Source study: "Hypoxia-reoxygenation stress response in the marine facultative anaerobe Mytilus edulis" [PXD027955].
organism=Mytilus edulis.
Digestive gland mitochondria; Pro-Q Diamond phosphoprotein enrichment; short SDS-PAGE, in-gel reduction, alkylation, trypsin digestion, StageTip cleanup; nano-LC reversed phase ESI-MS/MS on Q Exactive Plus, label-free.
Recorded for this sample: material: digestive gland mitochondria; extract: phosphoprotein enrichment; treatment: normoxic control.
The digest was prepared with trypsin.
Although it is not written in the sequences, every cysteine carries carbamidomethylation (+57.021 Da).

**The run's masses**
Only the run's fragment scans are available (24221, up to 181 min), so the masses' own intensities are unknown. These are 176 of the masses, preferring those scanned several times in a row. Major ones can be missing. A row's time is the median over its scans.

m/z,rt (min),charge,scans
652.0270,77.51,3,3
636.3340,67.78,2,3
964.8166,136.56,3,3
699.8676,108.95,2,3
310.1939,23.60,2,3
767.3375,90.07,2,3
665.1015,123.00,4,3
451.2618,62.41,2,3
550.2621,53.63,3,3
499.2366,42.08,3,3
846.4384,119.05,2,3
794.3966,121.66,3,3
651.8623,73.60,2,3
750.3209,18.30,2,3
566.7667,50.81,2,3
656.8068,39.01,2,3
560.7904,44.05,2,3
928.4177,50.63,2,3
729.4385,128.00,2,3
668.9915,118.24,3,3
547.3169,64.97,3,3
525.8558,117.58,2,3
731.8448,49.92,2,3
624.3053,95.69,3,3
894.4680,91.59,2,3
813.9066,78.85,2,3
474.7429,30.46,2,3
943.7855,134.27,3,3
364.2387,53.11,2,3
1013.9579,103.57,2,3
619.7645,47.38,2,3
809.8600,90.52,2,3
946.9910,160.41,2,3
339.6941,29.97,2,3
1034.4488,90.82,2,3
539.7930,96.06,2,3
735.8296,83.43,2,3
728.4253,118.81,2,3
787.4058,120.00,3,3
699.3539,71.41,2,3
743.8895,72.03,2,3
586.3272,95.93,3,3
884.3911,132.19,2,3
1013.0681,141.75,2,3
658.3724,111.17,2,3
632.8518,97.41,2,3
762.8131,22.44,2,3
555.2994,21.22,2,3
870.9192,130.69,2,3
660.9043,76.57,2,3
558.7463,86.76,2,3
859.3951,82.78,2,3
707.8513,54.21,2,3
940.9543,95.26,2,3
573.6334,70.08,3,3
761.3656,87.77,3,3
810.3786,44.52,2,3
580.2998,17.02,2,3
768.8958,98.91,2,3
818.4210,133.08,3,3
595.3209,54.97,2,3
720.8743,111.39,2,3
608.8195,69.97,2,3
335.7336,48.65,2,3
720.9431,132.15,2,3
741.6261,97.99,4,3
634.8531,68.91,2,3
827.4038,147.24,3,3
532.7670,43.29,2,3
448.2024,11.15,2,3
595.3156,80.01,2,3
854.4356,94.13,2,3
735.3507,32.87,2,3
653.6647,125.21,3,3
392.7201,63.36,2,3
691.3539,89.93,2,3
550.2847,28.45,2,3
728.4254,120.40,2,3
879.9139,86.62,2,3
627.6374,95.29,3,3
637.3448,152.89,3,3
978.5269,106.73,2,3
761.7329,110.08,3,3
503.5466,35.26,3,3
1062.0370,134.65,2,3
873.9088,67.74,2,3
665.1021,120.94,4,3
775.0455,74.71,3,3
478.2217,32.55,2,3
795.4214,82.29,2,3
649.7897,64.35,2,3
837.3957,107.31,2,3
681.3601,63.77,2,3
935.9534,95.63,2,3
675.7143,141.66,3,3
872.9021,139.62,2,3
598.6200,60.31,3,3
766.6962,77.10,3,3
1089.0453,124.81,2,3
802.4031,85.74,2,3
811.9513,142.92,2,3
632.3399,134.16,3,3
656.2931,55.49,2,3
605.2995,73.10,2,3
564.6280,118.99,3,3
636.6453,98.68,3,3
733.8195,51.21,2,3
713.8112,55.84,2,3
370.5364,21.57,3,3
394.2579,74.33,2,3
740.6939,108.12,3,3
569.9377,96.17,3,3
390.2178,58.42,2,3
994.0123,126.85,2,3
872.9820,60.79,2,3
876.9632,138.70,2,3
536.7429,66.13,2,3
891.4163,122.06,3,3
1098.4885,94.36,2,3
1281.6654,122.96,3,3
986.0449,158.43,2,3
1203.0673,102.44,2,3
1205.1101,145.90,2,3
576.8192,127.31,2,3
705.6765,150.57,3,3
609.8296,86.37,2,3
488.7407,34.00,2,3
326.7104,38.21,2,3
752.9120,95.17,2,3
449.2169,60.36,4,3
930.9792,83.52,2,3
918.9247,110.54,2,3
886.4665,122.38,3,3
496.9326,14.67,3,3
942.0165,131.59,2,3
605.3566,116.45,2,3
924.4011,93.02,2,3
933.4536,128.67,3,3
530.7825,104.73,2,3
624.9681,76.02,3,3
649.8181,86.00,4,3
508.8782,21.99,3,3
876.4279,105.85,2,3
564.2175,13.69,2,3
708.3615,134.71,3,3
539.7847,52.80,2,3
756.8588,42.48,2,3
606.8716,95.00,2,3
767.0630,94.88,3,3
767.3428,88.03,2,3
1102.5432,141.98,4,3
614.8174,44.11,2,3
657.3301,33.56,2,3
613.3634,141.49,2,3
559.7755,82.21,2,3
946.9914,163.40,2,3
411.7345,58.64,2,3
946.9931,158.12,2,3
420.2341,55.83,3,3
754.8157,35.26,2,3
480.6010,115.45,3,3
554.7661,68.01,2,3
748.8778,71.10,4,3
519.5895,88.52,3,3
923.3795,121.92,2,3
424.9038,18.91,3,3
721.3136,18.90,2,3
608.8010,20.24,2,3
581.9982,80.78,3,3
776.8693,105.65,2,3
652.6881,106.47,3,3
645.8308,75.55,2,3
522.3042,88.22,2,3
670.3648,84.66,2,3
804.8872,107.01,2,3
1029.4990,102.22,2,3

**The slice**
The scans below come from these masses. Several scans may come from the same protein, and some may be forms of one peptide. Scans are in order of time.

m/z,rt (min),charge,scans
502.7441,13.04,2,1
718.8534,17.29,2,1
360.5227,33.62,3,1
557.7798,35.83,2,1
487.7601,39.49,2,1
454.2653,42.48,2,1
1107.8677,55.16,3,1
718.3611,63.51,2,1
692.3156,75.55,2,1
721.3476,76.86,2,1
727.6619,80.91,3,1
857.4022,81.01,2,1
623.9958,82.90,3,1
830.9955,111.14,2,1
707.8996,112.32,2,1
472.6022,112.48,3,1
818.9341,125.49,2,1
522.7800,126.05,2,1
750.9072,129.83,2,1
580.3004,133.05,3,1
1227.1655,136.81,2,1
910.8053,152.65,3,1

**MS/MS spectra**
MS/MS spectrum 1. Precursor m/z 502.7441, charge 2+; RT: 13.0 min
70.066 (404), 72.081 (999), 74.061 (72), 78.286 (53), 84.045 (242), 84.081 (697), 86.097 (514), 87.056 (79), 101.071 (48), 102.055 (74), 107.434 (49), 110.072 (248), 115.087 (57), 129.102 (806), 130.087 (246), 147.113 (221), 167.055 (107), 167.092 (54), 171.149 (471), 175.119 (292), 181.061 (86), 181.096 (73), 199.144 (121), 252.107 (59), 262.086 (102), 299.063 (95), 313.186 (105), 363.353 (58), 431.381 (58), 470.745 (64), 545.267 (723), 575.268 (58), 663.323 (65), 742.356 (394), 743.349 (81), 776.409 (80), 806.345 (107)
Best match: VVNM(ox)PEGSR
Reliability: 98%
Source protein: PSMD1 (MEDL_53867, A0A8S3U7V1)
Annotated peaks: y1 175.119, y5 545.267, y7 806.345, b2 199.144, b3 313.186, a2 171.149, precursor-CH4SO++ 470.745, internal-NM(ox) 262.086, immonium P 70.066, immonium V 72.081, immonium E-H2O 84.045, immonium N 87.056, immonium E 102.055

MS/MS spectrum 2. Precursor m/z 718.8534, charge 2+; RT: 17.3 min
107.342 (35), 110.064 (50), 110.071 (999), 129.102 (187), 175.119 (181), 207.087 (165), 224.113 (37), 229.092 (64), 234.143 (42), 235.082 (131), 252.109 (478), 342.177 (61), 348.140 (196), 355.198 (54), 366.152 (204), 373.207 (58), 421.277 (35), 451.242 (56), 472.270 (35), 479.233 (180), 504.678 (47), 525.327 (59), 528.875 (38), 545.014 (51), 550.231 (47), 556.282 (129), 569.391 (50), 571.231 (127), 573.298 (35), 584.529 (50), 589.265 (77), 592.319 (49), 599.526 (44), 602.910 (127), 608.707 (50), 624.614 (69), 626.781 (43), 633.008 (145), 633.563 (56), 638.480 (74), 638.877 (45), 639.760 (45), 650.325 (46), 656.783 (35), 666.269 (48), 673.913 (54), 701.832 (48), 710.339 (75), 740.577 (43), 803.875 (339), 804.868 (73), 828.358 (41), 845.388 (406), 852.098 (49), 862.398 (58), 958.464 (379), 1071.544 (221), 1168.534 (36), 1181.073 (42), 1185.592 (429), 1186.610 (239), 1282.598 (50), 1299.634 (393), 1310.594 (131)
Best match: HNNLIQQGNNER
Reliability: 99%
Source protein: MTMR10_11_12 (MEDL_19176, A0A8S3RDG2)
Annotated peaks: y1 175.119, y5 589.265, y7 845.388, y8 958.464, y9 1071.544, y10 1185.592, y11 1299.634, y11++ 650.325, b2 252.109, b3 366.152, b4 479.233, b5 592.319, y7-NH3 828.358, y11-NH3 1282.598, b2-NH3 235.082, b3-H2O 348.140, a2 224.113, a4 451.242, precursor-NH3++ 710.339, internal-NN 229.092, internal-NNL 342.177, immonium H 110.071

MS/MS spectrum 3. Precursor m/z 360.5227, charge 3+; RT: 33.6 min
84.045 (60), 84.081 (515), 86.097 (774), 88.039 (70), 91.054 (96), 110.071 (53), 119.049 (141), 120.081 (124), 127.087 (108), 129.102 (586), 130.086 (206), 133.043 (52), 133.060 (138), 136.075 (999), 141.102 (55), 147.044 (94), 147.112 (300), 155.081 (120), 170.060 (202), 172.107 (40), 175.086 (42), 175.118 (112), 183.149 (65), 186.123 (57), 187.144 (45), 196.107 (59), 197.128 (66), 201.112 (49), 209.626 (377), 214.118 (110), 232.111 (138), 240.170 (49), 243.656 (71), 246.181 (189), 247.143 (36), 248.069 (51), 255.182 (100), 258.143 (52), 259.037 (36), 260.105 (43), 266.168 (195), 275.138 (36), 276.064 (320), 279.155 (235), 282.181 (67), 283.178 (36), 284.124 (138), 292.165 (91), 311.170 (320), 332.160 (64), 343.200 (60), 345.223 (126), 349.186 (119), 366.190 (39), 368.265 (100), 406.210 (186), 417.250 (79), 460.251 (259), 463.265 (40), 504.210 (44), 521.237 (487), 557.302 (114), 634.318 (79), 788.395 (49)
Best match: YKGPIDCVK
Reliability: 99%
Source protein: Citrate transport protein (MEDL_48288, A0A8S3TWG4)
Annotated peaks: y1 147.112, y2 246.181, y3 406.210, y4 521.237, y5 634.318, y6++ 366.190, y7 788.395, b2 292.165, b3 349.186, y1-H2O 129.102, y1-NH3 130.086, y4-NH3 504.210, b2-NH3 275.138, b3-NH3 332.160, internal-KGP 283.178, immonium K-NH3 84.081, immonium L/I 86.097, immonium D 88.039, immonium C(cam) 133.043, immonium Y 136.075

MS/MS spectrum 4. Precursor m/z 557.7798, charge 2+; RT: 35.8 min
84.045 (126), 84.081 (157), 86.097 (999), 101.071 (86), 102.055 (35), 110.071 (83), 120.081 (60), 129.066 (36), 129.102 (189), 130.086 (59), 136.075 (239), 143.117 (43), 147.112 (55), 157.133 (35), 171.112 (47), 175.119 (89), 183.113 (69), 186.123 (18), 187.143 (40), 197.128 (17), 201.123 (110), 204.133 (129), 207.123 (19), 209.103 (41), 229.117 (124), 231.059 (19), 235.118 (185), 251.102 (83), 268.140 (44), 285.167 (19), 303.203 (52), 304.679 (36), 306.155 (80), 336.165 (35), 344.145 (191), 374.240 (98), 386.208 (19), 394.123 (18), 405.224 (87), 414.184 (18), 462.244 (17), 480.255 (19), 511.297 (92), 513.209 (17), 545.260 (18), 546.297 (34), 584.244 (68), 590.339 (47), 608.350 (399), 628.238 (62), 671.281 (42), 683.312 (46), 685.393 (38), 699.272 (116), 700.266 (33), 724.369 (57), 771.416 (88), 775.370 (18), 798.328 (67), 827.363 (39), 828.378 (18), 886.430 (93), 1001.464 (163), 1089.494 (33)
Best match: IDDYPHAVGK
Reliability: 99%
Source protein: Dolichyl-diphosphooligosaccharide--protein glycosyltransferase 48 kDa subunit (MEDL_40754, A0A8S3T8M1)
Annotated peaks: y1 147.112, y2 204.133, y3 303.203, y4 374.240, y5 511.297, y6 608.350, y6++ 304.679, y7 771.416, y7++ 386.208, y8 886.430, y9 1001.464, b2 229.117, b3 344.145, y1-H2O 129.102, y1-NH3 130.086, y2-H2O 186.123, a2 201.123, internal-AV-CO 143.117, internal-AV 171.112, internal-PH-CO 207.123, internal-HA 209.103, internal-DD 231.059, internal-PH 235.118, internal-PHA 306.155, internal-DDY 394.123, internal-PHAV 405.224, internal-PHAVG 462.244, internal-DYPH 513.209, immonium K-NH3 84.081, immonium L/I 86.097, immonium H 110.071, immonium Y 136.075

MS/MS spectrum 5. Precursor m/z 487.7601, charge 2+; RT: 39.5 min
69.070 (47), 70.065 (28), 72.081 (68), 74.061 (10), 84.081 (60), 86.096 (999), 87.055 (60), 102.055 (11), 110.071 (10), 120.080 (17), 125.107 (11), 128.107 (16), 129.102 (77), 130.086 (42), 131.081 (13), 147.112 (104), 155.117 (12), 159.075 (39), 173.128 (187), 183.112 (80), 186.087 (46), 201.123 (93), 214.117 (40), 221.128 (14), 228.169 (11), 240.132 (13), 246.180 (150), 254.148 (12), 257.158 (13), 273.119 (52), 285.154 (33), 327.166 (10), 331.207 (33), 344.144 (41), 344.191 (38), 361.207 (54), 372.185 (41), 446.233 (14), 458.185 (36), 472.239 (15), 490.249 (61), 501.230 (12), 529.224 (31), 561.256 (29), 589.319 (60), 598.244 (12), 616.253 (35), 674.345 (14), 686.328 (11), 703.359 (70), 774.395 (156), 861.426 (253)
Best match: ISANVEDVK
Reliability: 99%
Source protein: STX1A (MEDL_1266, A0A8S3PPB4)
Annotated peaks: y1 147.112, y2 246.180, y3 361.207, y4 490.249, y5 589.319, y6 703.359, y7 774.395, y8 861.426, b2 201.123, y1-H2O 129.102, y1-NH3 130.086, y2-H2O 228.169, y4-H2O 472.239, y6-NH3 686.328, b2-H2O 183.112, b3-H2O 254.148, a2 173.128, internal-SA-CO 131.081, internal-SA 159.075, internal-AN 186.087, internal-NV 214.117, internal-SAN 273.119, internal-ANV 285.154, internal-VED 344.144, internal-SANV 372.185, internal-NVED 458.185, immonium V 72.081, immonium K-NH3 84.081, immonium L/I 86.096, immonium N 87.055, immonium E 102.055

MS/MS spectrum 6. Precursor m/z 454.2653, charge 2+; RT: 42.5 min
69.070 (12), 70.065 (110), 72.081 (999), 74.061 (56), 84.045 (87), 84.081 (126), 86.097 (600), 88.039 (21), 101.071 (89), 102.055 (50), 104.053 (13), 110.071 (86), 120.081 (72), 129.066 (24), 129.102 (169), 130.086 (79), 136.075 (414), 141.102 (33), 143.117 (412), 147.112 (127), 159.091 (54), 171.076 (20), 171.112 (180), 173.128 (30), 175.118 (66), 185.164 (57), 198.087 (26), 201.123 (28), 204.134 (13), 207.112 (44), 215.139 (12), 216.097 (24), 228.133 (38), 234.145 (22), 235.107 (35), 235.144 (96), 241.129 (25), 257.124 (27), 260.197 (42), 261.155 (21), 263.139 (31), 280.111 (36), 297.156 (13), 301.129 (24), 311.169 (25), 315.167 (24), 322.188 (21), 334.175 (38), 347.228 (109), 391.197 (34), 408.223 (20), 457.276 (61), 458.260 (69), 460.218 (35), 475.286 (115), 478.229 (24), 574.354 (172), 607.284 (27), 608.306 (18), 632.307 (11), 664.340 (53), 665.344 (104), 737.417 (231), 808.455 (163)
Best match: VAYVQSLK
Reliability: 99%
Source protein: Uncharacterized protein C16G5.07c,Stomatin-like protein 2, mitochondrial (MEDL_5440, A0A8S3Q175)
Annotated peaks: y1 147.112, y2 260.197, y3 347.228, y4 475.286, y5 574.354, y6 737.417, y7 808.455, b2 171.112, b3 334.175, y1-H2O 129.102, y1-NH3 130.086, y4-H2O 457.276, y4-NH3 458.260, a2 143.117, internal-SL-CO 173.128, internal-QS-H2O 198.087, internal-SL 201.123, internal-AY-CO 207.112, internal-QS 216.097, internal-VQ 228.133, internal-AY 235.107, internal-YV-CO 235.144, internal-YV 263.139, internal-VQS-H2O 297.156, internal-VQS 315.167, internal-YVQ 391.197, internal-YVQS 478.229, immonium V 72.081, immonium Q-NH3 84.045, immonium K-NH3 84.081, immonium L/I 86.097, immonium Q 101.071, immonium Y 136.075

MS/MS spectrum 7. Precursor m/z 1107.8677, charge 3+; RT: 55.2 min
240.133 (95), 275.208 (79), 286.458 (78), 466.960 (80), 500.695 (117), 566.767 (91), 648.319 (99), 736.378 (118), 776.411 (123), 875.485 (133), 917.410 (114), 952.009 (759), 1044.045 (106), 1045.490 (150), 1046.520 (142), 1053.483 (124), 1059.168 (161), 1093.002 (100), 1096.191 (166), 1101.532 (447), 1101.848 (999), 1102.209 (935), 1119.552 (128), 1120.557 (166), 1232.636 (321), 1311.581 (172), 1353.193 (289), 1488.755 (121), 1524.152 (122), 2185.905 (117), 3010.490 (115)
Best match: none found

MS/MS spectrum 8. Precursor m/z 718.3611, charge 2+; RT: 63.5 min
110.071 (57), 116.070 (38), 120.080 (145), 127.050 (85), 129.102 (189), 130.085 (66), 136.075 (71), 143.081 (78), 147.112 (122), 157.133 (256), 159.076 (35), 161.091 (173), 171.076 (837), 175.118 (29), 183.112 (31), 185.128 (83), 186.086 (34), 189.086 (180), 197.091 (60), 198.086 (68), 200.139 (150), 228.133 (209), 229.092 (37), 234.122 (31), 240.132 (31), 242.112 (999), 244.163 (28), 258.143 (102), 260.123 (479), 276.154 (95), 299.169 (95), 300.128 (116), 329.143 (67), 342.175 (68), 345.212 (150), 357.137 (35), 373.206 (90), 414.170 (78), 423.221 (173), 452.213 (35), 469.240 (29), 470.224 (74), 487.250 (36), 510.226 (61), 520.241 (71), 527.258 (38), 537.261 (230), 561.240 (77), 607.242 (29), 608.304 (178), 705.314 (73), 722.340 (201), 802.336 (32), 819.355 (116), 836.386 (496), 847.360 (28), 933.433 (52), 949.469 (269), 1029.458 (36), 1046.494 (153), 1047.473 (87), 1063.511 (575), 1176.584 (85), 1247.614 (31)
Best match: TSAININNANFEK
Reliability: 99%
Source protein: methylcrotonoyl-CoA carboxylase (MEDL_11272, A0A8S3QJ40)
Annotated peaks: y1 147.112, y2 276.154, y3 423.221, y4 537.261, y5 608.304, y6 722.340, y7 836.386, y8 949.469, y9 1063.511, y10 1176.584, b2 189.086, b3 260.123, b4 373.206, b5 487.250, y1-H2O 129.102, y1-NH3 130.085, y2-H2O 258.143, y4-NH3 520.241, y6-NH3 705.314, y7-NH3 819.355, y9-NH3 1046.494, b2-H2O 171.076, b3-H2O 242.112, b5-H2O 469.240, b5-NH3 470.224, a2 161.091, a4 345.212, internal-AI-CO 157.133, internal-SA 159.076, internal-AI 185.128, internal-NA 186.086, internal-IN-CO 200.139, internal-IN 228.133, internal-NN 229.092, internal-AIN 299.169, internal-NNA 300.128, internal-NIN 342.175, internal-NNAN 414.170, immonium F 120.080

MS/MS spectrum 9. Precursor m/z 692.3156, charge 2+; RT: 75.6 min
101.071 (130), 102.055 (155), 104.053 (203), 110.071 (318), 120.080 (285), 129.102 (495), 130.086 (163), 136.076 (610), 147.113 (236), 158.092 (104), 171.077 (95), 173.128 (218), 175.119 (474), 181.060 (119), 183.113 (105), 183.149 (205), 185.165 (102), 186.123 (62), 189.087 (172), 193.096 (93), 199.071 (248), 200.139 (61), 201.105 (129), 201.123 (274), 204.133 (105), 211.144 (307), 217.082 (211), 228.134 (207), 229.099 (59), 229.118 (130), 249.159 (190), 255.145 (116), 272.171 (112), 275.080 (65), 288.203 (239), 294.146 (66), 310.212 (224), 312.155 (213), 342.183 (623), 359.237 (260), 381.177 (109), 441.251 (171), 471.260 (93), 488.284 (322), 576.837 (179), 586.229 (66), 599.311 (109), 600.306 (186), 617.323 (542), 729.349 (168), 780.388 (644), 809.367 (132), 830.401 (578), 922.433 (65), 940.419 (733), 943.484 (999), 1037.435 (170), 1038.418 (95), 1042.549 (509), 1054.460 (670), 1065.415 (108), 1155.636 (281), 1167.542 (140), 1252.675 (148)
Best match: ESLNCYEEALR
Reliability: 99%
Source protein: Rhophilin-2,Rhophilin-2-B,Rhophilin-1,Rhophilin-2 -A (MEDL_64334, A0A8S3V3L9)
Annotated peaks: y1 175.119, y2 288.203, y3 359.237, y4 488.284, y5 617.323, y6 780.388, y7 940.419, y8 1054.460, y9 1167.542, b2 217.082, y1-NH3 158.092, y4-NH3 471.260, y5-H2O 599.311, y8-NH3 1037.435, b2-H2O 199.071, b3-H2O 312.155, b5-H2O 586.229, a1 102.055, a2 189.087, internal-SL-CO 173.128, internal-SL-H2O 183.113, internal-LN-CO 200.139, internal-SL 201.123, internal-LN 228.134, internal-NC 275.080, immonium Y 136.076

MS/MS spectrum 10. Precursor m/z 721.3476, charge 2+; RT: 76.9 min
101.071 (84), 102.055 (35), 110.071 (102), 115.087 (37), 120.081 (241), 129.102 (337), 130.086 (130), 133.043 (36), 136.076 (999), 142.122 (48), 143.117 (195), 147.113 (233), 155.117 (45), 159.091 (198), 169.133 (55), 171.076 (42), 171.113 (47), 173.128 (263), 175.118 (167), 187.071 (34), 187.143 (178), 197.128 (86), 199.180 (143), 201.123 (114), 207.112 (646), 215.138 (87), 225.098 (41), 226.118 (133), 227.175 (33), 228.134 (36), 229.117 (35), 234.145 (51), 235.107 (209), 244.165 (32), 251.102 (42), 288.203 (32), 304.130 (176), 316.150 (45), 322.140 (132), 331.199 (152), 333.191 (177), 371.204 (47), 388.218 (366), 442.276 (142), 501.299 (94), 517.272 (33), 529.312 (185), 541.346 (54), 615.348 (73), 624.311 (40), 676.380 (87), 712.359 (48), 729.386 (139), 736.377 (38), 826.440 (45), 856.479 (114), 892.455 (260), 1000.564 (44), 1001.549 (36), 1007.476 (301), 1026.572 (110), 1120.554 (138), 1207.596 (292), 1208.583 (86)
Best match: AYSLDYNNLGPSK
Reliability: 99%
Source protein: REPS (MEDL_37880, A0A8S3ST51)
Annotated peaks: y1 147.113, y2 234.145, y3 331.199, y4 388.218, y5 501.299, y6 615.348, y7 729.386, y8 892.455, y9 1007.476, y10 1120.554, y11 1207.596, b2 235.107, b3 322.140, y1-H2O 129.102, y1-NH3 130.086, b3-H2O 304.130, a2 207.112, precursor-H2O++ 712.359, internal-LG-CO 143.117, internal-LG 171.113, internal-SL-CO 173.128, internal-SL 201.123, internal-NL 228.134, internal-LD 229.117, internal-YS 251.102, internal-SLD 316.150, immonium Y 136.076

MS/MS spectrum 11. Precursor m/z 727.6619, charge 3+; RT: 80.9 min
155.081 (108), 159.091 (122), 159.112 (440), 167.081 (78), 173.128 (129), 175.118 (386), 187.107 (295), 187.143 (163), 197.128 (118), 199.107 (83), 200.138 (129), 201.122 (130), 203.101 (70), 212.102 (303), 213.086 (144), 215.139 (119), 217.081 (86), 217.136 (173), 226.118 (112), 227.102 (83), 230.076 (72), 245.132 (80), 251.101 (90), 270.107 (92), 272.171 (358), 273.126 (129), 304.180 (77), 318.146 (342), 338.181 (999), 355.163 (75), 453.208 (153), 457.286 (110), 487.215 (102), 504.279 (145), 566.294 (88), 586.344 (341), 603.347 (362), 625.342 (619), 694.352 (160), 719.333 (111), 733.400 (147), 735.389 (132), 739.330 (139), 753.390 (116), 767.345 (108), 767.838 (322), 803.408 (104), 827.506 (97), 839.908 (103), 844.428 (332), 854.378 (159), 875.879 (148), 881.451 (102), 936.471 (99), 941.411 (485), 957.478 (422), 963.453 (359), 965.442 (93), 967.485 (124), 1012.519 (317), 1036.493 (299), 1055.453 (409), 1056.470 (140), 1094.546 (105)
Best match: KFVEVMNDYNSCQIDYR
Reliability: 99%
Source protein: STX1A (MEDL_1266, A0A8S3PPB4)
Annotated peaks: y1 175.118, y2 338.181, y3 453.208, y4 566.294, y5 694.352, y6 854.378, y7 941.411, y8 1055.453, b4 504.279, b5 603.347, b8 963.453

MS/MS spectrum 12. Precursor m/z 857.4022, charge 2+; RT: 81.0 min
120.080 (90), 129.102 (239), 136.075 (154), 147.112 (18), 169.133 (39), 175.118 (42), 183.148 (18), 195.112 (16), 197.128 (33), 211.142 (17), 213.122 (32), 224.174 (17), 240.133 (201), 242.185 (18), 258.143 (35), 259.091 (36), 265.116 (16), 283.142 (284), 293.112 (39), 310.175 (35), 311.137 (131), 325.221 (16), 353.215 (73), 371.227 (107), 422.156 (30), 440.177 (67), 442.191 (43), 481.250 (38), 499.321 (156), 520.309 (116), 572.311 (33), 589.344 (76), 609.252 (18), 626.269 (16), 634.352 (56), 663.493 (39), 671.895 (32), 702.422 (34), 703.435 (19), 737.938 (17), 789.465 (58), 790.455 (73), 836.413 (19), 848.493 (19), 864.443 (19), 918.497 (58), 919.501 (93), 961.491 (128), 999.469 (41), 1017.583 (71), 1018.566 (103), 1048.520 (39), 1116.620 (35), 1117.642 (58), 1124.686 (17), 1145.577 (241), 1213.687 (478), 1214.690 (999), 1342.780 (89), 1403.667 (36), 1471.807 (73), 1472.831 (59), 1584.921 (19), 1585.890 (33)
Best match: FYEEPSPTENPLYK
Reliability: 99%
Source protein: Uncharacterized protein (MEDL_34138, A0A8S3SII0)
Annotated peaks: y1 147.112, y2 310.175, y4 520.309, y5 634.352, y7 864.443, y8 961.491, y8++ 481.250, y9 1048.520, y10 1145.577, y12 1403.667, b2 311.137, b3 440.177, y1-H2O 129.102, a2 283.142, internal-YEE 422.156, internal-PTEN 442.191, immonium F 120.080, immonium Y 136.075
Another precursor seems to contribute: KLEKPVVESLPFGLR, charge 2, m/z 856.51; its peaks: y1 175.118, b2 242.185, b3 371.227, b4 499.321, y5 589.344, y6 702.422, y8 918.497, y11 1213.687

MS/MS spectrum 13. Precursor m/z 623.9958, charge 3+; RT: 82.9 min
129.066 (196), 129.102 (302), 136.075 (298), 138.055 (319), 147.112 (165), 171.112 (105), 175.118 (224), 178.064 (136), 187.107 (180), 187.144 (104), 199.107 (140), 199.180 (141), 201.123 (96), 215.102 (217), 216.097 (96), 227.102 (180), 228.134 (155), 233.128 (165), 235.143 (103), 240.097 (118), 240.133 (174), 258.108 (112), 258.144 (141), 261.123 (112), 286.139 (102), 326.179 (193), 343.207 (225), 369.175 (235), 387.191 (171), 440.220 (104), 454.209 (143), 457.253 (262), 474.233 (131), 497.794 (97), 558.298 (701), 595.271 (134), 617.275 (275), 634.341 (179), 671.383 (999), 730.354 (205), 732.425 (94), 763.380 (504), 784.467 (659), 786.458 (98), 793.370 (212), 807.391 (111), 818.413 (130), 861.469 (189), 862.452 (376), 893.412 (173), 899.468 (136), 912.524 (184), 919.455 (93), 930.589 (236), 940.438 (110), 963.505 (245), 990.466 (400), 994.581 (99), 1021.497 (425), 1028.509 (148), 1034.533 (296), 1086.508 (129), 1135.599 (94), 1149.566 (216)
Best match: EKEPEPTFQILTNPAR
Reliability: 99%
Source protein: PSMD1 (MEDL_53867, A0A8S3U7V1)
Annotated peaks: y1 175.118, y3 343.207, y4 457.253, y5 558.298, y6 671.383, y7 784.467, y8 912.524, b2 258.144, b3 387.191, b9 1086.508, y3-NH3 326.179, y4-NH3 440.220, y15-NH3++ 862.452, b2-H2O 240.133, b3-H2O 369.175, b5-H2O 595.271, b7-H2O 793.370, b8-H2O 940.438, internal-PTFQ 474.233

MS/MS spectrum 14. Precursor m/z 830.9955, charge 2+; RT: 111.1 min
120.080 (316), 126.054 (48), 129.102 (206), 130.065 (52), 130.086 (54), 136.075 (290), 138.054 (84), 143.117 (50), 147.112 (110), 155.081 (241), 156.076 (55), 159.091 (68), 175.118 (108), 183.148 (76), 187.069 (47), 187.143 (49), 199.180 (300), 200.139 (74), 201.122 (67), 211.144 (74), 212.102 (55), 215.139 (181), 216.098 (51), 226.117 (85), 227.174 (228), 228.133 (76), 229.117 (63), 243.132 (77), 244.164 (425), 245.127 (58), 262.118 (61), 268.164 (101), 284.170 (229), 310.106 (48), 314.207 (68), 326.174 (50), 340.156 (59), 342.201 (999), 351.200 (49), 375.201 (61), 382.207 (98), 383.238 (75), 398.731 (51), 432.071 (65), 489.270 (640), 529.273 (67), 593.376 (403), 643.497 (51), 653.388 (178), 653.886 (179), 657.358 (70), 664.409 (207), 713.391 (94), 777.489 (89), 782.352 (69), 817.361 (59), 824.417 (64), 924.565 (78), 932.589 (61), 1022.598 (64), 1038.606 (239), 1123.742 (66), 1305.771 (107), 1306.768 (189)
Best match: ILEPGINFLAPIVHK
Reliability: 99%
Source protein: Uncharacterized protein C16G5.07c,Stomatin-like protein 2, mitochondrial (MEDL_5440, A0A8S3Q175)
Annotated peaks: y1 147.112, y2 284.170, y3 383.238, y5 593.376, y6 664.409, y7 777.489, y8 924.565, y9 1038.606, y12 1305.771, y12++ 653.388, b2 227.174, y1-H2O 129.102, y1-NH3 130.086, a2 199.180, internal-PGI 268.164, internal-INF 375.201, internal-PGIN 382.207, internal-PGINF 529.273, immonium F 120.080, y12++ isotope 653.886

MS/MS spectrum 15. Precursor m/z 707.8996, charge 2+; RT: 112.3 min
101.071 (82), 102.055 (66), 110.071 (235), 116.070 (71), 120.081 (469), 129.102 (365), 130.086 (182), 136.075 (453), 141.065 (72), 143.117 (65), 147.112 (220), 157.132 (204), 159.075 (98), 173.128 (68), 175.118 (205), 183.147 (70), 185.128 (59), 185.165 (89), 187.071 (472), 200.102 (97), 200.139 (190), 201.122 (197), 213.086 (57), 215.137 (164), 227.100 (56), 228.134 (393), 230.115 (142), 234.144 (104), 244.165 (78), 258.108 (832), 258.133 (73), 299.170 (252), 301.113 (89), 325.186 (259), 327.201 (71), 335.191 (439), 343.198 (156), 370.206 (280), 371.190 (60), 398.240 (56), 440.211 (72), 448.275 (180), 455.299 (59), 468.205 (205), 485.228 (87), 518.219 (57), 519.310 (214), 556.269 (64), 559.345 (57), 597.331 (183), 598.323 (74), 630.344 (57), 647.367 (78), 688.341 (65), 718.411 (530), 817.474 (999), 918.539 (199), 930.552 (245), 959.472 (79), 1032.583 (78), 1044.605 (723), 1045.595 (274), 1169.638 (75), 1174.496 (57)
Best match: ADAINIVAQAITSK
Reliability: 99%
Source protein: Uncharacterized protein C16G5.07c,Stomatin-like protein 2, mitochondrial (MEDL_5440, A0A8S3Q175)
Annotated peaks: y1 147.112, y2 234.144, y3 335.191, y4 448.275, y5 519.310, y6 647.367, y7 718.411, y8 817.474, y9 930.552, y10 1044.605, b2 187.071, b3 258.108, b4 371.190, b5 485.228, b6 598.323, y1-H2O 129.102, y1-NH3 130.086, y6-NH3 630.344, b5-NH3 468.205, a2 159.075, a3 230.115, a4 343.198, internal-AI-CO 157.132, internal-AI 185.128, internal-AQ 200.102, internal-IN-CO 200.139, internal-IT 215.137, internal-IN 228.134, internal-AIN 299.170, internal-NIV 327.201, internal-VAQA 370.206, internal-NIVA 398.240, immonium Q 101.071

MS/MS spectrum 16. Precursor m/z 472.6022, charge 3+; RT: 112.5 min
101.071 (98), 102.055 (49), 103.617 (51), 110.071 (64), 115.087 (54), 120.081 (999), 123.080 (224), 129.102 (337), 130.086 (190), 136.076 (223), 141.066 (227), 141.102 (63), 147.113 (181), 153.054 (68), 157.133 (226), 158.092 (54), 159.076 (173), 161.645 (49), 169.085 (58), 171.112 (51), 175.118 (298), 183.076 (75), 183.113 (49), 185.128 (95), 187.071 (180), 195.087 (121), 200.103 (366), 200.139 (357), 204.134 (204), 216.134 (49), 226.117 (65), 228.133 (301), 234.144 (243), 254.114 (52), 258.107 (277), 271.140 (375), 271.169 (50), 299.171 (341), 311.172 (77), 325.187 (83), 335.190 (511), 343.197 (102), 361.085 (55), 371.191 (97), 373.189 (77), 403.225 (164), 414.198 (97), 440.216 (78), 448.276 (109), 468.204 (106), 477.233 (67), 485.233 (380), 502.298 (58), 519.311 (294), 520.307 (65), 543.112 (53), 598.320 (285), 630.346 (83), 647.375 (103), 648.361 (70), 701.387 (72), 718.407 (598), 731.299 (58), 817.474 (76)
Best match: ADAINIVAQAITSK isolated at M+1
Reliability: 99%
Source protein: Uncharacterized protein C16G5.07c,Stomatin-like protein 2, mitochondrial (MEDL_5440, A0A8S3Q175)
Annotated peaks: y1 147.113, y2 234.144, y3 335.190, y4 448.276, y5 519.311, y6 647.375, y7 718.407, y8 817.474, b2 187.071, b3 258.107, b4 371.191, b5 485.233, b6 598.320, y1-H2O 129.102, y1-NH3 130.086, y2-H2O 216.134, y6-NH3 630.346, y7-NH3 701.387, b5-NH3 468.204, a2 159.076, a4 343.197, internal-AQA 271.140, internal-AIN 299.171, internal-DAIN 414.198, immonium Q 101.071

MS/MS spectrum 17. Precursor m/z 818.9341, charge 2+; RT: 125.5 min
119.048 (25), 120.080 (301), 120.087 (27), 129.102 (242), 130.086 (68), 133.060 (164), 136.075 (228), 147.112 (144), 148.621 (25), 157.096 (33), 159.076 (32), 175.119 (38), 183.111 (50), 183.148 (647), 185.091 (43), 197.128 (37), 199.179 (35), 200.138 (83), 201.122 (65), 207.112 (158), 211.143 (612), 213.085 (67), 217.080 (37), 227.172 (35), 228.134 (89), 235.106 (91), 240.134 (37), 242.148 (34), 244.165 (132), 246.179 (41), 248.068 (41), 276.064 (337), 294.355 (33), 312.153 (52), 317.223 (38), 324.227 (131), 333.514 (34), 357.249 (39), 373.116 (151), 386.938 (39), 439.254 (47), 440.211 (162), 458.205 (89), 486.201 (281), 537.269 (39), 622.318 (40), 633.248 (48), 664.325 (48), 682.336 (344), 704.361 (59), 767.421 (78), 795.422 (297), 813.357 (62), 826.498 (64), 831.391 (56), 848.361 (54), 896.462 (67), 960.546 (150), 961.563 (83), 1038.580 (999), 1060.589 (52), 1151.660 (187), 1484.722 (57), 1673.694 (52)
Best match: DCPIIPDVQLQ(deam)LPK
Reliability: 50%
Also possible: DCPIIPDVQ(deam)LQLPK (confidence 45%)
The site of the modification is ambiguous.
Source protein: POLG (MEDL_34641, A0A8S3SLJ1)
Annotated peaks, taking the likeliest candidate: y1 147.112, y2 244.165, y3 357.249, y7 826.498, y9 1038.580, y10 1151.660, b2 276.064, b3 373.116, b4 486.201, y1-H2O 129.102, y1-NH3 130.086, a2 248.068, a4 458.205, internal-PDV 312.153, internal-PII 324.227, internal-IIPD 439.254, internal-PDVQ 440.211, internal-PDVQLQ(deam) 682.336

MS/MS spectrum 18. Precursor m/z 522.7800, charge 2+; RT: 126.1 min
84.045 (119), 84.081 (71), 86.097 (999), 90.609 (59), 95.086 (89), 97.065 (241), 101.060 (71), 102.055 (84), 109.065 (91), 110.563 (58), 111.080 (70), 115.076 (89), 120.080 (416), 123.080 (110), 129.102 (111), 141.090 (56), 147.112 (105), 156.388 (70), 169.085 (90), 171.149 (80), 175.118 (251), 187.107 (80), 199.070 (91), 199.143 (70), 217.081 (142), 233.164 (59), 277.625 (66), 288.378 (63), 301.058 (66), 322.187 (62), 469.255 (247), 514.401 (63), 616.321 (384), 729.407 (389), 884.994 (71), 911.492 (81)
Best match: ESVLFFFR
Reliability: 99%
Source protein: Uncharacterized protein (MEDL_12853, A0A8S3QQX3)
Annotated peaks: y1 175.118, y2 322.187, y3 469.255, y4 616.321, y5 729.407, b2 217.081, b2-H2O 199.070, a1 102.055, internal-SV 187.107, immonium E-H2O 84.045, immonium L/I 86.097, immonium F 120.080

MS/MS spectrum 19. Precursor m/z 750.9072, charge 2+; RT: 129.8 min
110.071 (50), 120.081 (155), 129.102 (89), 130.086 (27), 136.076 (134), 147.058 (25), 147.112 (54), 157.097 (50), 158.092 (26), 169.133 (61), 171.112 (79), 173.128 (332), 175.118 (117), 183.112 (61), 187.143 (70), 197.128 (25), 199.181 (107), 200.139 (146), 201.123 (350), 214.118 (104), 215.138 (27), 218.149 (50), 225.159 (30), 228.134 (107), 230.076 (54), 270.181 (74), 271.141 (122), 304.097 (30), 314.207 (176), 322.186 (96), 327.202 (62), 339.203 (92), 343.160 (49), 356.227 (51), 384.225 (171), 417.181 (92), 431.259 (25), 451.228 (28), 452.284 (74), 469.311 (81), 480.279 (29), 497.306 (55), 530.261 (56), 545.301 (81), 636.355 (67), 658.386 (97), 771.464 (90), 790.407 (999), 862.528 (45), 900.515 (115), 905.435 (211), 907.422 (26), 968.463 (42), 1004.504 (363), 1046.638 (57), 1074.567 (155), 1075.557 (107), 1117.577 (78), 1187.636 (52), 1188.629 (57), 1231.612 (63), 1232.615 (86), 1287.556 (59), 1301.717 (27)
Best match: LGVNIVDPLEEFR
Reliability: 99%
Source protein: Uncharacterized protein (MEDL_34138, A0A8S3SII0)
Annotated peaks: y1 175.118, y2 322.186, y3 451.228, y6 790.407, y7 905.435, y8 1004.504, y9 1117.577, b2 171.112, b3 270.181, b4 384.225, b5 497.306, y1-NH3 158.092, b5-NH3 480.279, a4 356.227, a5 469.311, internal-GVN 271.141, internal-VNI 327.202, immonium F 120.081

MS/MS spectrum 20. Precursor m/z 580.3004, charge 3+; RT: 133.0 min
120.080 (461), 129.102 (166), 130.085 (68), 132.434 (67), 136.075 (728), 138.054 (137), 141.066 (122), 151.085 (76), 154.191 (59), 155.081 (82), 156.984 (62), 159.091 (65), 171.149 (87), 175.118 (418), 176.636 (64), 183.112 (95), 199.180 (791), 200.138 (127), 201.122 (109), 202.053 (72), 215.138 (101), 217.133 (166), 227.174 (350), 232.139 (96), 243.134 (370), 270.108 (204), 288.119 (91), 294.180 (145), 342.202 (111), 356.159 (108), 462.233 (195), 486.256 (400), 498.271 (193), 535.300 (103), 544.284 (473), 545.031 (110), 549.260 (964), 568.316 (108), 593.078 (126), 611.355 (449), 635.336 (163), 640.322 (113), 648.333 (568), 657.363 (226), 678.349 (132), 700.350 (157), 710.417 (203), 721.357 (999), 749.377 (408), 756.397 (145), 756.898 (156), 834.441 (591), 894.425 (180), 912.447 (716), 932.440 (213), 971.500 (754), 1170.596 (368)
Best match: GTEVVDLIYTVSTEGR
Reliability: 99%
Source protein: TROVE2 (MEDL_36844, A0A8S3SZ51)
Annotated peaks: y1 175.118, y2 232.139, y4 462.233, y5 549.260, y6 648.333, y7 749.377, y8 912.447, b3 288.119, b5 486.256, y8-H2O 894.425, b2-H2O 141.066, b3-H2O 270.108, internal-DLI 342.202, immonium Y 136.075
Another precursor seems to contribute: LILEVAQHLGENFVR, charge 3, m/z 579.99; its peaks: b2 227.174, y4 535.300, y6 721.357, y7 834.441, y8 971.500, y10 1170.596

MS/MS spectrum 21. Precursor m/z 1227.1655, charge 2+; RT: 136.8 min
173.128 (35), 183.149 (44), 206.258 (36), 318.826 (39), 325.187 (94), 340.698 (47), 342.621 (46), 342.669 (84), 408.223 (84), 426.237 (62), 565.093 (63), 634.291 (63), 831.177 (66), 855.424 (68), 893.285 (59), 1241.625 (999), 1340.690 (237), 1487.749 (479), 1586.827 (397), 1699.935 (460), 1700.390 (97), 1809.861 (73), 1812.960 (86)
Best match: GGTPINTIIVFVPQQEAWVVER
Reliability: 90%
Source protein: Uncharacterized protein C16G5.07c,Stomatin-like protein 2, mitochondrial (MEDL_5440, A0A8S3Q175)
Annotated peaks: y10 1241.625, y11 1340.690, y12 1487.749, y13 1586.827, y14 1699.935, b5 426.237, b5-H2O 408.223, internal-PIN 325.187

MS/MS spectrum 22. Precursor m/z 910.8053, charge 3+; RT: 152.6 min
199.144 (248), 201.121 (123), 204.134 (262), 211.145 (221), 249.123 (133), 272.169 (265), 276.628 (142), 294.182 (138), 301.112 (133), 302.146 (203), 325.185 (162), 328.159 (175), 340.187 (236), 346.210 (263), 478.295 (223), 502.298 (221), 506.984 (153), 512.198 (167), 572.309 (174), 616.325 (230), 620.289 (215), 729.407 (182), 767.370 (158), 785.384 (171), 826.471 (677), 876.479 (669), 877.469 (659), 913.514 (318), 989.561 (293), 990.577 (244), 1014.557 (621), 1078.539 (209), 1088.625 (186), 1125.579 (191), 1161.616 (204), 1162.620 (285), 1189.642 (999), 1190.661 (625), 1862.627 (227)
Best match: VVFVGSLEFFSDELFTSPVQNAIGK
Reliability: 90%
Source protein: Dolichyl-diphosphooligosaccharide--protein glycosyltransferase 48 kDa subunit (MEDL_40754, A0A8S3T8M1)
Annotated peaks: y2 204.134, y7 729.407, y8 826.471, y9 913.514, y10 1014.557, y11 1161.616, b2 199.144, b3 346.210, b5 502.298, b10 1125.579, y11-H2O++ 572.309, internal-PVQ 325.185, y11 isotope 1162.620

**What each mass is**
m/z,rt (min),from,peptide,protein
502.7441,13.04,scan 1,VVNM(ox)PEGSR,PSMD1 (A0A8S3U7V1)
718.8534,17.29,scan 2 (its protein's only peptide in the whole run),HNNLIQQGNNER,MTMR10_11_12 (A0A8S3RDG2) (rests on one peptide)
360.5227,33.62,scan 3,YKGPIDCVK,Citrate transport protein (A0A8S3TWG4)
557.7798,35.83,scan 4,IDDYPHAVGK,Dolichyl-diphosphooligosaccharide--protein glycosyltransferase 48 kDa subunit (A0A8S3T8M1)
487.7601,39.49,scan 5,ISANVEDVK,STX1A (A0A8S3PPB4)
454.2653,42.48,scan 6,VAYVQSLK,"Uncharacterized protein C16G5.07c,Stomatin-like protein 2, mitochondrial (A0A8S3Q175)"
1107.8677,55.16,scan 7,unknown,-
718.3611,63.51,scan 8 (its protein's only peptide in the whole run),TSAININNANFEK,methylcrotonoyl-CoA carboxylase (A0A8S3QJ40) (rests on one peptide)
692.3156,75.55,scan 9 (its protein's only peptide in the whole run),ESLNCYEEALR,"Rhophilin-2,Rhophilin-2-B,Rhophilin-1,Rhophilin-2 -A (A0A8S3V3L9) (rests on one peptide)"
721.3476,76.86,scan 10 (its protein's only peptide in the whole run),AYSLDYNNLGPSK,REPS (A0A8S3ST51) (rests on one peptide)
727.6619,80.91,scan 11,KFVEVMNDYNSCQIDYR,STX1A (A0A8S3PPB4)
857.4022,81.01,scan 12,FYEEPSPTENPLYK,Uncharacterized protein (A0A8S3SII0)
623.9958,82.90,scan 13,EKEPEPTFQILTNPAR,PSMD1 (A0A8S3U7V1)
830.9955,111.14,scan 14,ILEPGINFLAPIVHK,"Uncharacterized protein C16G5.07c,Stomatin-like protein 2, mitochondrial (A0A8S3Q175)"
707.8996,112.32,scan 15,ADAINIVAQAITSK,"Uncharacterized protein C16G5.07c,Stomatin-like protein 2, mitochondrial (A0A8S3Q175)"
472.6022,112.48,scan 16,ADAINIVAQAITSK isolated at M+1,"Uncharacterized protein C16G5.07c,Stomatin-like protein 2, mitochondrial (A0A8S3Q175)"
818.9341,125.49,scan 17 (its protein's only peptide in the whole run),DCPIIPDVQLQ(deam)LPK (site uncertain),POLG (A0A8S3SLJ1) (rests on one peptide)
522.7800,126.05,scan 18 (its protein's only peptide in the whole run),ESVLFFFR,Uncharacterized protein (A0A8S3QQX3) (rests on one peptide)
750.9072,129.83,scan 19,LGVNIVDPLEEFR,Uncharacterized protein (A0A8S3SII0)
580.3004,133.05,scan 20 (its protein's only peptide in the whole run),GTEVVDLIYTVSTEGR,TROVE2 (A0A8S3SZ51) (rests on one peptide)
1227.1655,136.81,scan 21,GGTPINTIIVFVPQQEAWVVER,"Uncharacterized protein C16G5.07c,Stomatin-like protein 2, mitochondrial (A0A8S3Q175)"
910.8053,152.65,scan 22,VVFVGSLEFFSDELFTSPVQNAIGK,Dolichyl-diphosphooligosaccharide--protein glycosyltransferase 48 kDa subunit (A0A8S3T8M1)

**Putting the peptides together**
- Scans 1 and 13: 2 peptides of PSMD1 (MEDL_53867, A0A8S3U7V1). These scans cover residues 288-303 and 311-319 of its 372 residues.
- Scans 4 and 22: 2 peptides of Dolichyl-diphosphooligosaccharide--protein glycosyltransferase 48 kDa subunit (MEDL_40754, A0A8S3T8M1). These scans cover residues 210-219 and 235-259 of its 437 residues.
- Scans 5 and 11: 2 peptides of STX1A (MEDL_1266, A0A8S3PPB4). These scans cover residues 49-57 and 128-144 of its 291 residues.
- Scans 6, 14, 15, 16 and 21: 4 peptides of Uncharacterized protein C16G5.07c,Stomatin-like protein 2, mitochondrial (MEDL_5440, A0A8S3Q175). These scans cover residues 29-50, 57-79 and 225-238 of its 342 residues.
- Scans 12 and 19: 2 peptides of Uncharacterized protein (MEDL_34138, A0A8S3SII0). These scans cover residues 42-54 and 70-83 of its 160 residues.